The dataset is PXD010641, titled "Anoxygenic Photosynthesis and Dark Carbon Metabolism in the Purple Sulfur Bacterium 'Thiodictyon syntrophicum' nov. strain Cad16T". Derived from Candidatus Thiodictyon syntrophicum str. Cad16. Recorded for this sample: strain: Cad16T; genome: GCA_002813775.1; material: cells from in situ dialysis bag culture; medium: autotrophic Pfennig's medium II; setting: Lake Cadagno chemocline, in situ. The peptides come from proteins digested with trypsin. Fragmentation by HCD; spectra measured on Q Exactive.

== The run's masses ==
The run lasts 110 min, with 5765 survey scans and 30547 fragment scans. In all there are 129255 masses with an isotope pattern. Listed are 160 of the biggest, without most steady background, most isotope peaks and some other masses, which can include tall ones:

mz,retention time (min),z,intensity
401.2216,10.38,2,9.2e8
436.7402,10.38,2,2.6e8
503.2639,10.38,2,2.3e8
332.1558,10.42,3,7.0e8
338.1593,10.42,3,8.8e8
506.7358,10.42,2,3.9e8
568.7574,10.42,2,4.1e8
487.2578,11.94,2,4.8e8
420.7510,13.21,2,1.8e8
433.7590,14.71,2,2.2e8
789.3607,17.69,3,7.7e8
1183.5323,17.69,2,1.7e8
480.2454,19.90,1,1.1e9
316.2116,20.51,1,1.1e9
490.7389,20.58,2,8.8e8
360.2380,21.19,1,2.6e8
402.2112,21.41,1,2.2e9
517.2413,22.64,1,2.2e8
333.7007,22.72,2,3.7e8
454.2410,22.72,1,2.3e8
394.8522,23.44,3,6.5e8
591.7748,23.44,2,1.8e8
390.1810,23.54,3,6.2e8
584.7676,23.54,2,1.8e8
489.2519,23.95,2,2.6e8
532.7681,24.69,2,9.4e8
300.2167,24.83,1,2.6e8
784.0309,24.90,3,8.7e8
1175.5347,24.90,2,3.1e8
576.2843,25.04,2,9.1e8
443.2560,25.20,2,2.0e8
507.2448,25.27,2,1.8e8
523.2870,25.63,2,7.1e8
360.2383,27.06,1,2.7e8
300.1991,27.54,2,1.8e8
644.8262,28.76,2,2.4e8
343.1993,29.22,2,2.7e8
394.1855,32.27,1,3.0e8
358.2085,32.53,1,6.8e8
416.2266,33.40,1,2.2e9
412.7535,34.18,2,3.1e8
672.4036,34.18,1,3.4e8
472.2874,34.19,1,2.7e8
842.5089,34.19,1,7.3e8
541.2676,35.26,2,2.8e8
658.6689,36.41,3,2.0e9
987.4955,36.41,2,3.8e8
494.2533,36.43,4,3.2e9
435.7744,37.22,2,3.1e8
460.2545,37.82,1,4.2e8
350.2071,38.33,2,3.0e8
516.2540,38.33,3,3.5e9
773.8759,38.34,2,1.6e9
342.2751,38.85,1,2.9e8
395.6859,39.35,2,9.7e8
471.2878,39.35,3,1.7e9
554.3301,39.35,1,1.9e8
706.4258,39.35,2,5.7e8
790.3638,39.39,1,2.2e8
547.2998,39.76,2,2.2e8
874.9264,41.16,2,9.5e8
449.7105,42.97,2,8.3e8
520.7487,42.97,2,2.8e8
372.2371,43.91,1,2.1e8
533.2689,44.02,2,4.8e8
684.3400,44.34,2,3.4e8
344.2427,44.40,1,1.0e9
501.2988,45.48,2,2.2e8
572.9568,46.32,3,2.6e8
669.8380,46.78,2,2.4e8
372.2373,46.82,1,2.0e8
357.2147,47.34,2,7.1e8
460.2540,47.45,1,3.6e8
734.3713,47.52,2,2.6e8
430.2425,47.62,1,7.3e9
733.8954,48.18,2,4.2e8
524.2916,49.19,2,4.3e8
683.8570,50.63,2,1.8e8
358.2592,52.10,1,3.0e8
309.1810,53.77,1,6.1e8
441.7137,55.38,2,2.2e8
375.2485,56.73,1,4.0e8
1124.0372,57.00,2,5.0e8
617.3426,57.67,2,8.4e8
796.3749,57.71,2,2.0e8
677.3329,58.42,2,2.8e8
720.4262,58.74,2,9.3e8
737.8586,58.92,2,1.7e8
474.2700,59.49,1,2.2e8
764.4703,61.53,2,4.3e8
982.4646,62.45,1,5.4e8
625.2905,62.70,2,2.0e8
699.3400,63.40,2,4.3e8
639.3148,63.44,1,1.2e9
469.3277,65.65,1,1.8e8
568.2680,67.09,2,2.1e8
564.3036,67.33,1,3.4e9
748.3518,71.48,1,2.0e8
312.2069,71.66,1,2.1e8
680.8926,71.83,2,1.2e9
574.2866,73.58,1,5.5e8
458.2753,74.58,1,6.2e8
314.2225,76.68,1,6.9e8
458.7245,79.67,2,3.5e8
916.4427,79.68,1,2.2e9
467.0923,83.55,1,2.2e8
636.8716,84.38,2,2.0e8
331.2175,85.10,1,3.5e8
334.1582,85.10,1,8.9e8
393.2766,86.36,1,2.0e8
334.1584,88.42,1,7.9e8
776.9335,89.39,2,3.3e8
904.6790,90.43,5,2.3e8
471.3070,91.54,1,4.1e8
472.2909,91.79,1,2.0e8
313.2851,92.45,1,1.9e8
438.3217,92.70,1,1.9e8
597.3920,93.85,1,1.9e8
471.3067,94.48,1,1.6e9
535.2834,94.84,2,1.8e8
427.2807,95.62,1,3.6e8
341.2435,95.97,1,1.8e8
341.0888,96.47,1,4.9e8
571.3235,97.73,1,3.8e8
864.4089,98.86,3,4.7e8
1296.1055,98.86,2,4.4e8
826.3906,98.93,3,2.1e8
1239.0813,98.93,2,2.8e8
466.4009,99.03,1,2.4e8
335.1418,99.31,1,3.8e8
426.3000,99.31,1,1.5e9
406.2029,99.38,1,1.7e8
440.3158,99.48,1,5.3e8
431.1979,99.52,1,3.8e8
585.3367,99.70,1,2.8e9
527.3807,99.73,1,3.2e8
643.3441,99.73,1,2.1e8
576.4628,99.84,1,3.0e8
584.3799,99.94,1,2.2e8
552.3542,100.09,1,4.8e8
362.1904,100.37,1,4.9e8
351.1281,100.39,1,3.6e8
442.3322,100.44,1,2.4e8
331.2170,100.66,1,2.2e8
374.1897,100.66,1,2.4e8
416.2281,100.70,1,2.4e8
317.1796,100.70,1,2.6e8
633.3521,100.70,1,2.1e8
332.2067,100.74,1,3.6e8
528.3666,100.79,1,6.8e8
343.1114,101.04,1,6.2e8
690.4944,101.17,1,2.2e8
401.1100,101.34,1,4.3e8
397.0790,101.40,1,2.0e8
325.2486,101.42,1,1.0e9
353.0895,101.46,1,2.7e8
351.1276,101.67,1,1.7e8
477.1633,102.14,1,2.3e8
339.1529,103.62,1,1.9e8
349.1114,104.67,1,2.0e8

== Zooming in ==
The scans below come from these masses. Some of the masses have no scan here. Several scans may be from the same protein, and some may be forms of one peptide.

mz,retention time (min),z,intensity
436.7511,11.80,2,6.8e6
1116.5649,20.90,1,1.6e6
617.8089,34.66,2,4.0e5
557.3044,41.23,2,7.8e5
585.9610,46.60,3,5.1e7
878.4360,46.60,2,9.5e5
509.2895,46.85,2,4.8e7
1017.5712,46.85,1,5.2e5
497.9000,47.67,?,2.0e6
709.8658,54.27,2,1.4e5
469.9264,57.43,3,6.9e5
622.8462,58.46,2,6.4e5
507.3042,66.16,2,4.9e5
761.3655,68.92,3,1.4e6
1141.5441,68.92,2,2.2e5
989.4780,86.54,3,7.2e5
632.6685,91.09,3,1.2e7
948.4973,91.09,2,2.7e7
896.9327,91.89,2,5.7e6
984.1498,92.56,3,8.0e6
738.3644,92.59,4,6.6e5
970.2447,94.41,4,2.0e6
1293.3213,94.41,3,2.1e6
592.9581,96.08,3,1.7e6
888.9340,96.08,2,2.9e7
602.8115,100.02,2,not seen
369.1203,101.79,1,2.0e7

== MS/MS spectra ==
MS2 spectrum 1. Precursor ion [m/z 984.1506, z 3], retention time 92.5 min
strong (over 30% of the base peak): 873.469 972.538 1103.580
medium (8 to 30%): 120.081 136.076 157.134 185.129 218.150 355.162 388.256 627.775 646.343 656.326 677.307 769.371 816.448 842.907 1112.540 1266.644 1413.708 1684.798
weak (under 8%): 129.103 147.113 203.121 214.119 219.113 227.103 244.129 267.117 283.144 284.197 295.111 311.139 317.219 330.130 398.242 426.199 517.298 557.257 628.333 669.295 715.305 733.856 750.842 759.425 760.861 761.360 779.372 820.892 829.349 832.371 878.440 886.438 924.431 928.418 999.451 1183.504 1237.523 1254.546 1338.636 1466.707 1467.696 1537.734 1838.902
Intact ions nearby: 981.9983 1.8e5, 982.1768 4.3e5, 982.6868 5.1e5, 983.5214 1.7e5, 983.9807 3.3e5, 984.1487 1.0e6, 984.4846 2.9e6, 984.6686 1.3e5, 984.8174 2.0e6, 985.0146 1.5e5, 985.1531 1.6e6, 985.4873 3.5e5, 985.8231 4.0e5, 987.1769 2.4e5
Candidates, best first:
1. AIVNGEYDHLPEQAFYMVGGIEEAVAK (confident)
Assignments: 147.113 [y1], 218.150 [y2], 317.219 [y3], 388.256 [y4], 517.298 [y5], 646.343 [y6], 759.425 [y7], 816.448 [y8], 873.469 [y9], 972.538 [y10], 1103.580 [y11], 1266.644 [y12], 1413.708 [y13], 1838.902 [y17], 185.129 [b2], 284.197 [b3], 398.242 [b4], 999.451 [b9], 1112.540 [b10], 1338.636 [b12], 733.856 [b13^2], 1537.734 [b14], 769.371 [b14^2], 1684.798 [b15], 842.907 [b15^2], 924.431 [b16^2], 129.103 [y1-H2O], 628.333 [y6-H2O], 760.861 [b14-NH3^2], 157.134 [a2], 214.119 [VN internal], 219.113 [AF internal], 227.103 [PE internal], 267.117 [YM-CO internal], 283.144 [FY-CO internal], 295.111 [YM internal], 311.139 [FY internal], 330.130 [EEA internal], 355.162 [PEQ internal], 426.199 [PEQA internal], 120.081 [imm F], 136.076 [imm Y], 761.360 [b14-NH3^2 13C]

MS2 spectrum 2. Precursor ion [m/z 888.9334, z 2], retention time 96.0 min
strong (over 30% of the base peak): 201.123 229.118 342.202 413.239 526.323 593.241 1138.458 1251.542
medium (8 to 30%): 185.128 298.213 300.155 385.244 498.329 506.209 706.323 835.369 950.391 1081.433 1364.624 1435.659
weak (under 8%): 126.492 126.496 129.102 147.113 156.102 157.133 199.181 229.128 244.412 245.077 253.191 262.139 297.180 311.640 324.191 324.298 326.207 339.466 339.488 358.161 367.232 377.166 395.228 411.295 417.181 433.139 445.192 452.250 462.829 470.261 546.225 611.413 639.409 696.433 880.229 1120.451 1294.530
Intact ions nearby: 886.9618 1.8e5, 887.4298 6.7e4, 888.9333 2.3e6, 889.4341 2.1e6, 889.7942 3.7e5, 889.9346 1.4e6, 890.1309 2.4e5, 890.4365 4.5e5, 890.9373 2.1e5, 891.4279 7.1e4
Candidates, best first:
1. DIIAILGMDELSEDDK (confident)
Assignments: 147.113 [y1], 262.139 [y2], 377.166 [y3], 506.209 [y4], 593.241 [y5], 706.323 [y6], 835.369 [y7], 950.391 [y8], 1081.433 [y9], 1138.458 [y10], 1251.542 [y11], 1364.624 [y12], 1435.659 [y13], 229.118 [b2], 342.202 [b3], 413.239 [b4], 526.323 [b5], 639.409 [b6], 696.433 [b7], 129.102 [y1-H2O], 1120.451 [y10-H2O], 324.191 [b3-H2O], 395.228 [b4-H2O], 201.123 [a2], 385.244 [a4], 498.329 [a5], 611.413 [a6], 157.133 [IA-CO internal], 185.128 [IA internal], 245.077 [DE internal], 298.213 [IIA internal], 358.161 [DEL internal], 411.295 [IIAI internal], 417.181 [LGMD internal], 433.139 [GMDE internal], 445.192 [DELS internal]

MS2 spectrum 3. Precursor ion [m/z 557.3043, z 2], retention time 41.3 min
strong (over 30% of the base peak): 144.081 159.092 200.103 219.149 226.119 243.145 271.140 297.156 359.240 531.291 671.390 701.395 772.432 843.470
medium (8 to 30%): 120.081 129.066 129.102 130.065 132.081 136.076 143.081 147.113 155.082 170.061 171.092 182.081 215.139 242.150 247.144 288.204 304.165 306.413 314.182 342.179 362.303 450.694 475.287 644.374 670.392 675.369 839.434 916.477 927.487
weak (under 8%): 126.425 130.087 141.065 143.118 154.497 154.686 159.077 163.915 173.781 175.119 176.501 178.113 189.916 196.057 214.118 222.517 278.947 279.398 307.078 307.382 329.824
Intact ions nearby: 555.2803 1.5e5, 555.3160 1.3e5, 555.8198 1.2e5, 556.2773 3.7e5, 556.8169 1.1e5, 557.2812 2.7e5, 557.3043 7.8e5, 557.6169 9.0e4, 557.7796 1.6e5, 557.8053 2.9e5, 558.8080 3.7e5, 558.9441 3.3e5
Candidates, best first:
1. AGAAAAGLGDLAR (confident)
Assignments: 175.119 [y1], 359.240 [y3], 531.291 [y5], 644.374 [y6], 701.395 [y7], 772.432 [y8], 843.470 [y9], 129.066 [b2], 200.103 [b3], 271.140 [b4], 342.179 [b5], 243.145 [a4], 314.182 [a5], 143.081 [AA internal], 214.118 [AAA internal], 242.150 [AGL internal]

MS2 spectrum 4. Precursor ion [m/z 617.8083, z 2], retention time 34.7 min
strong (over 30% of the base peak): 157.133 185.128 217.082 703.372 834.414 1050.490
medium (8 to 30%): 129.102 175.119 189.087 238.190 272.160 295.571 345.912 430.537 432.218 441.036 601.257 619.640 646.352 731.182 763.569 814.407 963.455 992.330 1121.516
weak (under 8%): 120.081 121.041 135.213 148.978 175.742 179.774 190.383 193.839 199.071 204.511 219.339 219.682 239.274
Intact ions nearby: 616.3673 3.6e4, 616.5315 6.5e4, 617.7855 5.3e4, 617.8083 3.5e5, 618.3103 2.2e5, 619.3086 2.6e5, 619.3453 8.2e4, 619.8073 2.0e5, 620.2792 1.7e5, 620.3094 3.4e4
Candidates, best first:
1. LASEMGTLQER (confident)
Assignments: 175.119 [y1], 432.218 [y3], 646.352 [y5], 703.372 [y6], 834.414 [y7], 963.455 [y8], 1050.490 [y9], 1121.516 [y10], 185.128 [b2], 272.160 [b3], 157.133 [a2], 189.087 [SE-CO internal], 199.071 [SE-H2O internal], 217.082 [SE internal]

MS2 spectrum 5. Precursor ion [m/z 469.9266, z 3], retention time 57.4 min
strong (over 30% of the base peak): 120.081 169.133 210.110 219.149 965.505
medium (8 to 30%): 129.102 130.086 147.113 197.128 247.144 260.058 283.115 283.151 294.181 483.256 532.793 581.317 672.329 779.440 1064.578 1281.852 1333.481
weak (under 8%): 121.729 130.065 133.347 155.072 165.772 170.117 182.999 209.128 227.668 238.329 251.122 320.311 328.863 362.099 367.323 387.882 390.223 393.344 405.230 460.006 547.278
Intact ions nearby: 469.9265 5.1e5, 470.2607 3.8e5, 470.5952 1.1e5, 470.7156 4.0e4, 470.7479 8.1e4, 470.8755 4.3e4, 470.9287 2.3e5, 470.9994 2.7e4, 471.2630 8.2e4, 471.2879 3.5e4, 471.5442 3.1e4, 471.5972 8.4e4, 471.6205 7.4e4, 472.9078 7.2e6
Candidates, best first:
1. FVPVADTIRDFK (confident)
Assignments: 147.113 [y1], 294.181 [y2], 779.440 [y6], 390.223 [y6^2], 965.505 [y8], 483.256 [y8^2], 1064.578 [y9], 532.793 [y9^2], 581.317 [y10^2], 387.882 [y10^3], 247.144 [b2], 129.102 [y1-H2O], 130.086 [y1-NH3], 219.149 [a2], 169.133 [VP-CO internal], 197.128 [VP internal], 120.081 [imm F]

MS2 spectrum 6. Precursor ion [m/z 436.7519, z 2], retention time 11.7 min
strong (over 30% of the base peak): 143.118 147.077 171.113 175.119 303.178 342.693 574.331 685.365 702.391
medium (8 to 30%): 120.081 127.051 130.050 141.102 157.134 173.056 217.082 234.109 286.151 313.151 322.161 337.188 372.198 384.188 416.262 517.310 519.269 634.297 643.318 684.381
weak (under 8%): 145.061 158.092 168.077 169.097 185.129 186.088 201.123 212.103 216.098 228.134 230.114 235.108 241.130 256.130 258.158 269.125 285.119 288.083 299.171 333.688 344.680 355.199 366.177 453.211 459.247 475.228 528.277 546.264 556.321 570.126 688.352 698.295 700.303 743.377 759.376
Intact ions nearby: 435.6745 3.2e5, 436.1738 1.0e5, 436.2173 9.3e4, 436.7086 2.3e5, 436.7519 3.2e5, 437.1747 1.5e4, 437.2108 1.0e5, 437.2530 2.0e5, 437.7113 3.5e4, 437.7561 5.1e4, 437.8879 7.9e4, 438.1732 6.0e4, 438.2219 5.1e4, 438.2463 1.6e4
Candidates, best first:
1. AVQGTLQR (confident)
Assignments: 175.119 [y1], 303.178 [y2], 416.262 [y3], 517.310 [y4], 574.331 [y5], 702.391 [y6], 171.113 [b2], 299.171 [b3], 158.092 [y1-NH3], 286.151 [y2-NH3], 556.321 [y5-H2O], 684.381 [y6-H2O], 685.365 [y6-NH3], 342.693 [y6-H2O^2], 143.118 [a2], 186.088 [QG internal], 228.134 [VQ internal]

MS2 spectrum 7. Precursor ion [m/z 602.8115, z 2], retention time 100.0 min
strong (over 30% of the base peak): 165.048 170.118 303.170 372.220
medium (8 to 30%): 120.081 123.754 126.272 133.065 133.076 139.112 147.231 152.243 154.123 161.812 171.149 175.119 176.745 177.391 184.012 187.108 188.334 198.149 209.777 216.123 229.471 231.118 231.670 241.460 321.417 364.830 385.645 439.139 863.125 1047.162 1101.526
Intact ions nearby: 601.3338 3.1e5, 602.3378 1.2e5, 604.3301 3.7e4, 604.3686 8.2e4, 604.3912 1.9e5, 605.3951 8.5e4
Candidates, best first: no peptide assigned

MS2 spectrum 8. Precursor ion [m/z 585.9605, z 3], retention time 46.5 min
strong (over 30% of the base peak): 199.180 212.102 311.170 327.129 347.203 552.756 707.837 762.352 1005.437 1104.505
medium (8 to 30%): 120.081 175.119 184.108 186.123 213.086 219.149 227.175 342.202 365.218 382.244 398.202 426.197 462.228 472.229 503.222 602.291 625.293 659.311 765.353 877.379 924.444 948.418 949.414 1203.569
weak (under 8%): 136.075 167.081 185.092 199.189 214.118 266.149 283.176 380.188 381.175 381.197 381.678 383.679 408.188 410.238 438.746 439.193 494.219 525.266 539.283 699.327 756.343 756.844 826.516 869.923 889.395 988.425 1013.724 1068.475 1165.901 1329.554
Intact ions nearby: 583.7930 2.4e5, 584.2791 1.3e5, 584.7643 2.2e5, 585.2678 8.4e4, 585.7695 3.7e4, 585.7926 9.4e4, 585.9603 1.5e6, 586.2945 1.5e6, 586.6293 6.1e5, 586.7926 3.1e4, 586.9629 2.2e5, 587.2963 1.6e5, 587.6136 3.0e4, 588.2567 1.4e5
Candidates, best first:
1. ILDPNVVGADHYDTAR (confident)
Assignments: 175.119 [y1], 347.203 [y3], 462.228 [y4], 625.293 [y5], 762.352 [y6], 381.678 [y6^2], 877.379 [y7], 439.193 [y7^2], 948.418 [y8], 1005.437 [y9], 503.222 [y9^2], 1104.505 [y10], 552.756 [y10^2], 1203.569 [y11], 602.291 [y11^2], 659.311 [y12^2], 707.837 [y13^2], 472.229 [y13^3], 765.353 [y14^2], 227.175 [b2], 342.202 [b3], 494.219 [y9-H2O^2], 699.327 [y13-NH3^2], 756.343 [y14-H2O^2], 756.844 [y14-NH3^2], 199.180 [a2], 184.108 [PN-CO internal], 185.092 [DP-CO internal], 186.123 [NV-CO internal], 212.102 [PN internal], 213.086 [DP internal], 214.118 [NV internal], 311.170 [PNV internal], 327.129 [DPN internal], 410.238 [PNVV internal], 426.197 [DPNV internal], 136.075 [imm Y], 949.414 [y8 13C]

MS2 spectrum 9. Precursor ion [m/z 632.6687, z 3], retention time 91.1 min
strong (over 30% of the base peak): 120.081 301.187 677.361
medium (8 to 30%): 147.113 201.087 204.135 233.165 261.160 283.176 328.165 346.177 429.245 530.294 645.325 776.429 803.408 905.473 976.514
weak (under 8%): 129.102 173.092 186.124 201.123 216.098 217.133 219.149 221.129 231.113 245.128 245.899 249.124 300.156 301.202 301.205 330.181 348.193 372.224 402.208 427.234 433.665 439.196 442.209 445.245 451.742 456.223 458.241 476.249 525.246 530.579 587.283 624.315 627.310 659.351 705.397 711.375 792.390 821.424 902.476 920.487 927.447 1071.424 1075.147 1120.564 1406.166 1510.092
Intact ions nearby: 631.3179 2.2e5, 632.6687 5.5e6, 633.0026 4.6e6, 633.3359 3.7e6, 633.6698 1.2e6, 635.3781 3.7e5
Candidates, best first:
1. FLSQPFTVAEVFTGAPGK (confident)
Assignments: 147.113 [y1], 204.135 [y2], 301.187 [y3], 372.224 [y4], 429.245 [y5], 530.294 [y6], 677.361 [y7], 776.429 [y8], 905.473 [y9], 976.514 [y10], 261.160 [b2], 348.193 [b3], 476.249 [b4], 821.424 [b7], 920.487 [b8], 1120.564 [b10], 129.102 [y1-H2O], 186.124 [y2-H2O], 283.176 [y3-H2O], 659.351 [y7-H2O], 330.181 [b3-H2O], 458.241 [b4-H2O], 803.408 [b7-H2O], 902.476 [b8-H2O], 233.165 [a2], 173.092 [AE-CO internal], 201.087 [AE internal], 201.123 [LS internal], 216.098 [SQ internal], 217.133 [PF-CO internal], 221.129 [FT-CO internal], 231.113 [FT-H2O internal], 245.128 [PF internal], 249.124 [FT internal], 300.156 [VAE internal], 328.165 [PFT-H2O internal], 346.177 [PFT internal], 445.245 [PFTV internal], 645.325 [PFTVAE internal], 120.081 [imm F]

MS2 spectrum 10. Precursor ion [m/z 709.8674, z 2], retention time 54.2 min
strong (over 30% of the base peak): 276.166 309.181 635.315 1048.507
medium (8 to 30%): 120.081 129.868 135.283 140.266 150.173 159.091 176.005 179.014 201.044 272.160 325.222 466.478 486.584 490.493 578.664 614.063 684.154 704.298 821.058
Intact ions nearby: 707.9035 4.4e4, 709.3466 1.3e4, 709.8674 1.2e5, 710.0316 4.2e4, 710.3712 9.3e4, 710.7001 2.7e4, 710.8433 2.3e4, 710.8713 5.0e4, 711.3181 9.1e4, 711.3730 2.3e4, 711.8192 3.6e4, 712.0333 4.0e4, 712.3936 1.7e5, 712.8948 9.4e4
Candidates, best first:
1. IGTVGEQVPFDTR (fairly confident)
Assignments: 276.166 [y2], 635.315 [y5], 1048.507 [y9], 272.160 [b3], 120.081 [imm F]

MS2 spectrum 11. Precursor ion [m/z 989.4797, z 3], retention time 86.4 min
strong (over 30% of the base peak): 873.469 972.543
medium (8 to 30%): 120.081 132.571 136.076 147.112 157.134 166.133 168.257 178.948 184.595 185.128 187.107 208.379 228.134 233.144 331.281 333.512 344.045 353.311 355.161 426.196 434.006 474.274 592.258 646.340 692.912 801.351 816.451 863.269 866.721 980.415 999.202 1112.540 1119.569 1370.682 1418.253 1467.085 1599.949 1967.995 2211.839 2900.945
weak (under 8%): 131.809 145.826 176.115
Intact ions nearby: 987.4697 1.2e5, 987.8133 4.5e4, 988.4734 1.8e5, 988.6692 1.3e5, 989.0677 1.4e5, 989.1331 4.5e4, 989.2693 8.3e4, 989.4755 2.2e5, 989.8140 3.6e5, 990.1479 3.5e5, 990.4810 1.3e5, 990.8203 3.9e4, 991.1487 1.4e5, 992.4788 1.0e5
Relative to scan 1, this peptide measures about 15.99 Da heavier. Shared peaks include scan 1's b2, b10, y1, y6, y8, y9 and y10. Shifted by that mass: that scan's y11 to 1119.569.
Candidates, best first:
1. AIVNGEYDHLPEQAFYM(ox)VGGIEEAVAK (fairly confident)
Assignments: 147.112 [y1], 646.340 [y6], 816.451 [y8], 873.469 [y9], 972.543 [y10], 1119.569 [y11], 1967.995 [y18], 185.128 [b2], 1112.540 [b10], 157.134 [a2], 228.134 [GGI internal], 355.161 [PEQ internal], 426.196 [PEQA internal], 120.081 [imm F], 136.076 [imm Y]

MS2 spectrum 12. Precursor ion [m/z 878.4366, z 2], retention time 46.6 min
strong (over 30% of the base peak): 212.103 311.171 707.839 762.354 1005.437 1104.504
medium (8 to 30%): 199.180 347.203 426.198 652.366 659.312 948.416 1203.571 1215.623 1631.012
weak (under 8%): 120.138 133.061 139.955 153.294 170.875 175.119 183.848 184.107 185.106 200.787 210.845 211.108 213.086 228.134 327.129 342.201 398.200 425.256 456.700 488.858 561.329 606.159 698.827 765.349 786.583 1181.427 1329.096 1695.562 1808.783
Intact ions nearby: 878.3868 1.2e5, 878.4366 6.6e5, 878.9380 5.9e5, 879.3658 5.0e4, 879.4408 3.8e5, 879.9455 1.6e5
The same neutral mass as scan 8, in a different charge state and at about the same time. Shared peaks include that scan's y6, y8, y9, y10, y11, y12^2, y13^2 and y14^2.
Candidates, best first:
1. ILDPNVVGADHYDTAR (confident)
Assignments: 175.119 [y1], 347.203 [y3], 762.354 [y6], 948.416 [y8], 1005.437 [y9], 1104.504 [y10], 1203.571 [y11], 659.312 [y12^2], 707.839 [y13^2], 765.349 [y14^2], 342.201 [b3], 652.366 [b6], 698.827 [y13-H2O^2], 199.180 [a2], 184.107 [PN-CO internal], 212.103 [PN internal], 213.086 [DP internal], 228.134 [VGA internal], 311.171 [PNV internal], 327.129 [DPN internal], 426.198 [DPNV internal]

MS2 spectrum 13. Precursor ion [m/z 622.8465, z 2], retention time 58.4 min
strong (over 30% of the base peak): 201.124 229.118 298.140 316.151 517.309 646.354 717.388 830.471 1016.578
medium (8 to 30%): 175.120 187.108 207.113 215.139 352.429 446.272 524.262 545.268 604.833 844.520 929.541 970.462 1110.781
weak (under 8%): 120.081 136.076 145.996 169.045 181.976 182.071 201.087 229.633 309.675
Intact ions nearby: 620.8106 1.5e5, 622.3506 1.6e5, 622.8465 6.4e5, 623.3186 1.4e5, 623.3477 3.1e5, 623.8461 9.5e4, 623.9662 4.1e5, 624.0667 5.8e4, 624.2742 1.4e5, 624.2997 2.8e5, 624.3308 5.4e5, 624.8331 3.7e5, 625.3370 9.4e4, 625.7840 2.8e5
Candidates, best first:
1. VESVLAEAGLTR (confident)
Assignments: 175.120 [y1], 446.272 [y4], 517.309 [y5], 646.354 [y6], 717.388 [y7], 830.471 [y8], 929.541 [y9], 1016.578 [y10], 229.118 [b2], 316.151 [b3], 298.140 [b3-H2O], 201.124 [a2], 187.108 [SV internal], 201.087 [AE internal], 215.139 [LT internal]

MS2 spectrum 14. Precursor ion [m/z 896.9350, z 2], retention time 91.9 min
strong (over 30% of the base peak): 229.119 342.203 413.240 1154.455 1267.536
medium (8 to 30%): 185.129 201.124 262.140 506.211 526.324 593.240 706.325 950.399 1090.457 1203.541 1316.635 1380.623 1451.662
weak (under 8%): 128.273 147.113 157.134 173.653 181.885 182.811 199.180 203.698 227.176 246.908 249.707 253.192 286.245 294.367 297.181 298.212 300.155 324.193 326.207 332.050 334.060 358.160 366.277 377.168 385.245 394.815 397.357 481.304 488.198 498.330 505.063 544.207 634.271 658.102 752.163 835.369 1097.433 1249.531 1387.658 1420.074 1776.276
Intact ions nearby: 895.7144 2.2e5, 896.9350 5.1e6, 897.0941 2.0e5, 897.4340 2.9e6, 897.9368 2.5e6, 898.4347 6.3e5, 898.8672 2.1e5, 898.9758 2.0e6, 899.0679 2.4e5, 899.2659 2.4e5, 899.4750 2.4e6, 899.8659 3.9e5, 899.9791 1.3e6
Relative to scan 2, this peptide measures about 16.00 Da heavier. Shared peaks include scan 2's y1, y2, y3, y4, y5, y6, y7 and y8. Shifted by that mass: scan 2's y9 to 1097.433, y10 to 1154.455, y11 to 1267.536, y12 to 1380.623, y13 to 1451.662.
Candidates, best first:
1. DIIAILGM(ox)DELSEDDK (confident)
Assignments: 147.113 [y1], 262.140 [y2], 377.168 [y3], 506.211 [y4], 593.240 [y5], 706.325 [y6], 835.369 [y7], 950.399 [y8], 1097.433 [y9], 1154.455 [y10], 1267.536 [y11], 634.271 [y11^2], 1380.623 [y12], 1451.662 [y13], 229.119 [b2], 342.203 [b3], 413.240 [b4], 526.324 [b5], 488.198 [y4-H2O], 1090.457 [y10-CH4SO], 1203.541 [y11-CH4SO], 1249.531 [y11-H2O], 1387.658 [y13-CH4SO], 324.193 [b3-H2O], 201.124 [a2], 385.245 [a4], 498.330 [a5], 157.134 [IA-CO internal], 185.129 [IA internal], 199.180 [II-CO internal], 227.176 [II internal], 298.212 [IIA internal], 358.160 [DEL internal]

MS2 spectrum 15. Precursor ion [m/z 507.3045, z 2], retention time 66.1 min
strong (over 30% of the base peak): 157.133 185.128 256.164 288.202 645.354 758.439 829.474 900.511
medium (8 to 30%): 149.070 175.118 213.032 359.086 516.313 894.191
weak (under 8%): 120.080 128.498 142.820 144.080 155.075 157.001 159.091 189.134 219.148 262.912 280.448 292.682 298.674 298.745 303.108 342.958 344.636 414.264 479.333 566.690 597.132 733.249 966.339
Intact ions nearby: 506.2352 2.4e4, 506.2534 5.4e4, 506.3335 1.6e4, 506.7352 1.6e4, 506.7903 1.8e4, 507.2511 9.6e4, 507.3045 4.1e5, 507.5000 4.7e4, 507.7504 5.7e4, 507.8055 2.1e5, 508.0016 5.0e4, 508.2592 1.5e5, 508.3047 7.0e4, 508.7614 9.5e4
Candidates, best first:
1. IAALELDLR (confident)
Assignments: 175.118 [y1], 288.202 [y2], 516.313 [y4], 645.354 [y5], 758.439 [y6], 829.474 [y7], 900.511 [y8], 185.128 [b2], 256.164 [b3], 157.133 [a2]

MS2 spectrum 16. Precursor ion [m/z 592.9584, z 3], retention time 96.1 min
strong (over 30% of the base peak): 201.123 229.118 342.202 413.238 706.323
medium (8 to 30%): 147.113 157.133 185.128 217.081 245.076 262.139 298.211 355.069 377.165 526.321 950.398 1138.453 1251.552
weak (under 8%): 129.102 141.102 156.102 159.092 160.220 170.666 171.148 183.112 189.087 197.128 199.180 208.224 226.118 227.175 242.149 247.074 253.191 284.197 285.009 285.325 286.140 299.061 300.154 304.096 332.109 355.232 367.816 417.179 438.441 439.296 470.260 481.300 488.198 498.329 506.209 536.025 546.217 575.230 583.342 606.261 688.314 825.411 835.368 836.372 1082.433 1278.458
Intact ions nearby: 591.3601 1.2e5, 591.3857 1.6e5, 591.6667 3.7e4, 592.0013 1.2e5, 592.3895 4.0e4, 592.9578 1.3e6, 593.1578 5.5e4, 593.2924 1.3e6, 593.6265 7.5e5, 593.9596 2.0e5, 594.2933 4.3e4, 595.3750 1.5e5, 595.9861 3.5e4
Same neutral mass as scan 2, at another charge and at about the same time. The peaks in common include that scan's y1, y2, y3, y4, y6, y7, y8 and y10.
Candidates, best first:
1. DIIAILGMDELSEDDK (confident)
Assignments: 147.113 [y1], 262.139 [y2], 377.165 [y3], 189.087 [y3^2], 506.209 [y4], 706.323 [y6], 835.368 [y7], 950.398 [y8], 1138.453 [y10], 229.118 [b2], 342.202 [b3], 413.238 [b4], 526.321 [b5], 129.102 [y1-H2O], 488.198 [y4-H2O], 575.230 [y5-H2O], 688.314 [y6-H2O], 201.123 [a2], 498.329 [a5], 157.133 [IA-CO internal], 185.128 [IA internal], 199.180 [II-CO internal], 217.081 [SE internal], 227.175 [II internal], 245.076 [DE internal], 247.074 [MD internal], 284.197 [ILG internal], 298.211 [IIA internal], 304.096 [GMD internal], 332.109 [SED internal], 355.232 [AILG internal], 417.179 [LGMD internal]

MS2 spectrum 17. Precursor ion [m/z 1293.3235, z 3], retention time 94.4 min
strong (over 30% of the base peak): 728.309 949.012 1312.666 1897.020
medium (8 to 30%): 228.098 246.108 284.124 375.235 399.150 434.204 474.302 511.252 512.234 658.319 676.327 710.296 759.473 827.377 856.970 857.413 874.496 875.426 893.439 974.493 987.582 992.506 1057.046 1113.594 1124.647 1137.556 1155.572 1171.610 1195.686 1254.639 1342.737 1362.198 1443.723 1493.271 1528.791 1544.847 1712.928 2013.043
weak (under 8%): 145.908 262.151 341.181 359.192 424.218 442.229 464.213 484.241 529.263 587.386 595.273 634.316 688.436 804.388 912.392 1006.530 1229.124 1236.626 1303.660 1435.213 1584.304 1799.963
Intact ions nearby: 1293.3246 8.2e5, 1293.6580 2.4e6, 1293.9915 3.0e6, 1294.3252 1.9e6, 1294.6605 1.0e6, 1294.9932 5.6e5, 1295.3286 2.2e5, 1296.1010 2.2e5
Candidates, best first:
1. TGSITSFQAVYVPADDLTDPSPATTFAHLDATLVLSR (confident)
Assignments: 262.151 [y2], 375.235 [y3], 474.302 [y4], 587.386 [y5], 688.436 [y6], 759.473 [y7], 874.496 [y8], 987.582 [y9], 1124.647 [y10], 1195.686 [y11], 1342.737 [y12], 1544.847 [y14], 1712.928 [y16], 856.970 [y16^2], 1799.963 [y17], 1897.020 [y18], 949.012 [y18^2], 1006.530 [y19^2], 1057.046 [y20^2], 1113.594 [y21^2], 1312.666 [y25^2], 1362.198 [y26^2], 1443.723 [y27^2], 1493.271 [y28^2], 1528.791 [y29^2], 246.108 [b3], 359.192 [b4], 893.439 [b9], 992.506 [b10], 1155.572 [b11], 1254.639 [b12], 1303.660 [y25-H2O^2], 1435.213 [y27-NH3^2], 1584.304 [y30-NH3^2], 228.098 [b3-H2O], 341.181 [b4-H2O], 442.229 [b5-H2O], 529.263 [b6-H2O], 676.327 [b7-H2O], 804.388 [b8-H2O], 875.426 [b9-H2O], 974.493 [b10-H2O], 1137.556 [b11-H2O], 1236.626 [b12-H2O], 284.124 [PAD internal], 399.150 [PADD internal], 434.204 [SFQA internal], 464.213 [TSFQ internal], 512.234 [PADDL internal]

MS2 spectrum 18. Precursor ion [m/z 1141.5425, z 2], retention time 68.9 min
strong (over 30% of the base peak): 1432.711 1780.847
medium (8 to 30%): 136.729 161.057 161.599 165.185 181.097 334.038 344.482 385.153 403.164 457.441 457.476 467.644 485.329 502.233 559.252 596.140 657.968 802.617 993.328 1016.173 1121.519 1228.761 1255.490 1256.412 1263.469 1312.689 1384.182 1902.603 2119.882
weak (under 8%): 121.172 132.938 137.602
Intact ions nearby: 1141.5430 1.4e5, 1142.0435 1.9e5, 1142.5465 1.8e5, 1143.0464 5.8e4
Candidates, best first:
1. M(ox)PSAVGYQPTLASEMGTLQER (fairly confident)
Assignments: 1121.519 [y10], 1432.711 [y13], 1780.847 [y16], 403.164 [b4], 502.233 [b5], 559.252 [b6], 181.097 [b2-CH4SO], 385.153 [b4-H2O]

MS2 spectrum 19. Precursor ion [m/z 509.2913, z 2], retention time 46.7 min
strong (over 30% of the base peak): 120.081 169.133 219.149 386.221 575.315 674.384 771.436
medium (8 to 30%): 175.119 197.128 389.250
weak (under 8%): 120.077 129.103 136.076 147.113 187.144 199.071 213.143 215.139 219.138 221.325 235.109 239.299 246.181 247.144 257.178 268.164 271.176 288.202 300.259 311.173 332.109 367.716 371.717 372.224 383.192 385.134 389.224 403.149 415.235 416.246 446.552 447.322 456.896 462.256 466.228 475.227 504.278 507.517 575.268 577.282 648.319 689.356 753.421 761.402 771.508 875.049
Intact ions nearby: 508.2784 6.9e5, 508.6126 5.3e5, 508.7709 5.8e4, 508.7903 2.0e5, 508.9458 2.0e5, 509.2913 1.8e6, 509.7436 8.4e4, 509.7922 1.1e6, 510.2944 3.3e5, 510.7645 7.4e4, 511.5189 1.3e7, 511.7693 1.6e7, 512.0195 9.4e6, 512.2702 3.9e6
Relative to scan 5, the neutral mass is about 390.19 Da lighter. Recurring here: that scan's b2. Moved by the same mass, divided by the ion's charge: that scan's y6 to 389.250 (y3 here), y8 to 575.315 (y5 here), y9 to 674.384 (y6 here), y10^2 to 386.221 (y7^2 here).
Candidates, best first:
1. FVPVADTIR (confident)
Assignments: 175.119 [y1], 288.202 [y2], 389.250 [y3], 504.278 [y4], 575.315 [y5], 674.384 [y6], 771.436 [y7], 386.221 [y7^2], 247.144 [b2], 271.176 [y2-NH3], 372.224 [y3-NH3], 753.421 [y7-H2O], 219.149 [a2], 169.133 [VP-CO internal], 187.144 [TI-CO internal], 197.128 [VP internal], 215.139 [TI internal], 268.164 [PVA internal], 383.192 [PVAD internal], 120.081 [imm F]

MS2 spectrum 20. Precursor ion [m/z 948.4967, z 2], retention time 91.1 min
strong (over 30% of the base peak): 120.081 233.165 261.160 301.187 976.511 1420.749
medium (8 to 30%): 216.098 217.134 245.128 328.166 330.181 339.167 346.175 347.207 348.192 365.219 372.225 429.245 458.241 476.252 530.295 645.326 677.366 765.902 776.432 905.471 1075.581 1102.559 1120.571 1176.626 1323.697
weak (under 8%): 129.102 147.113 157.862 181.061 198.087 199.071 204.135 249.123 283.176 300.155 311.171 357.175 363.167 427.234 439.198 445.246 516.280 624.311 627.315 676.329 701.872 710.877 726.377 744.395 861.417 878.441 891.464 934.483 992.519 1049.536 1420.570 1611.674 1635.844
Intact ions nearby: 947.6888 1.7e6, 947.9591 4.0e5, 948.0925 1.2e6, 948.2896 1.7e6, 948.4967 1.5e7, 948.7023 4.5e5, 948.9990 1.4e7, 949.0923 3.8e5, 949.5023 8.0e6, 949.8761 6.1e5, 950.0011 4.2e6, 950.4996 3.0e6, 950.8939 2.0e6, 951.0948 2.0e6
Same neutral mass as scan 9, at another charge and at about the same time. Shared peaks include that scan's y3, y4, y5, y6, y7, y8, y9 and y10.
Candidates, best first:
1. FLSQPFTVAEVFTGAPGK (confident)
Assignments: 147.113 [y1], 204.135 [y2], 301.187 [y3], 372.225 [y4], 429.245 [y5], 530.295 [y6], 677.366 [y7], 776.432 [y8], 905.471 [y9], 976.511 [y10], 1075.581 [y11], 1176.626 [y12], 1323.697 [y13], 1420.749 [y14], 710.877 [y14^2], 1635.844 [y16], 261.160 [b2], 348.192 [b3], 476.252 [b4], 1120.571 [b10], 129.102 [y1-H2O], 283.176 [y3-H2O], 701.872 [y14-H2O^2], 765.902 [y15-H2O^2], 330.181 [b3-H2O], 458.241 [b4-H2O], 1102.559 [b10-H2O], 233.165 [a2], 198.087 [SQ-H2O internal], 216.098 [SQ internal], 217.134 [PF-CO internal], 245.128 [PF internal], 249.123 [FT internal], 300.155 [VAE internal], 328.166 [PFT-H2O internal], 346.175 [PFT internal], 445.246 [PFTV internal], 516.280 [PFTVA internal], 645.326 [PFTVAE internal], 120.081 [imm F]

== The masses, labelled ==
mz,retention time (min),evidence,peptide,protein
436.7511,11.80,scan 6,AVQGTLQR,atpD
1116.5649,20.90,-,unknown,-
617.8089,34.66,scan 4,LASEMGTLQER,atpD
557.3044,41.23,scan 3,AGAAAAGLGDLAR,Nucleotide exchange factor GrpE (A0A2K8U8F5)
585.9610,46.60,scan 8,ILDPNVVGADHYDTAR,atpD
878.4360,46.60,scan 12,ILDPNVVGADHYDTAR,atpD
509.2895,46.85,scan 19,FVPVADTIR,atpD
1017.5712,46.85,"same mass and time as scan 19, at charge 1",FVPVADTIR,atpD
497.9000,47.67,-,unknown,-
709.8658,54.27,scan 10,IGTVGEQVPFDTR,Nucleotide exchange factor GrpE (A0A2K8U8F5)
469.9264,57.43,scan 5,FVPVADTIRDFK,atpD
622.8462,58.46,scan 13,VESVLAEAGLTR,Nucleotide exchange factor GrpE (A0A2K8U8F5)
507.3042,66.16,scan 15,IAALELDLR,Nucleotide exchange factor GrpE (A0A2K8U8F5)
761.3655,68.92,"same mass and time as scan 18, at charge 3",M(ox)PSAVGYQPTLASEMGTLQER,atpD
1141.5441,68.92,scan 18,M(ox)PSAVGYQPTLASEMGTLQER,atpD
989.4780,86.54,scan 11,AIVNGEYDHLPEQAFYM(ox)VGGIEEAVAK,atpD
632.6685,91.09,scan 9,FLSQPFTVAEVFTGAPGK,atpD
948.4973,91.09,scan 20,FLSQPFTVAEVFTGAPGK,atpD
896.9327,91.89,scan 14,DIIAILGM(ox)DELSEDDK,atpD
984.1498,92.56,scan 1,AIVNGEYDHLPEQAFYMVGGIEEAVAK,atpD
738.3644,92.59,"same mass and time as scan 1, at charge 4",AIVNGEYDHLPEQAFYMVGGIEEAVAK,atpD
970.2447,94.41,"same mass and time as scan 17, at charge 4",TGSITSFQAVYVPADDLTDPSPATTFAHLDATLVLSR,atpD
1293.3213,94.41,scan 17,TGSITSFQAVYVPADDLTDPSPATTFAHLDATLVLSR,atpD
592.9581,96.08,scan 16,DIIAILGMDELSEDDK,atpD
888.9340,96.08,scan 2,DIIAILGMDELSEDDK,atpD
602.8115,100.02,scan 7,unknown,-
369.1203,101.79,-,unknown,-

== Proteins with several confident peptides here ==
- Scans 1, 2, 4, 5, 6, 8, 9, 11, 12, 14, 16, 17, 18, 19 and 20: 10 peptides of ATP synthase subunit beta (atpD, A0A2K8UHI3, Candidatus Thiodictyon). These scans cover residues 260-280, 286-322, 342-365, 371-386 and 398-454 of its 460 residues.
- Scans 3, 10, 13 and 15: 4 peptides of Nucleotide exchange factor GrpE (THSYN_12430, A0A2K8U8F5, Candidatus Thiodictyon). These scans cover residues 34-42, 67-79 and 113-137 of its 185 residues.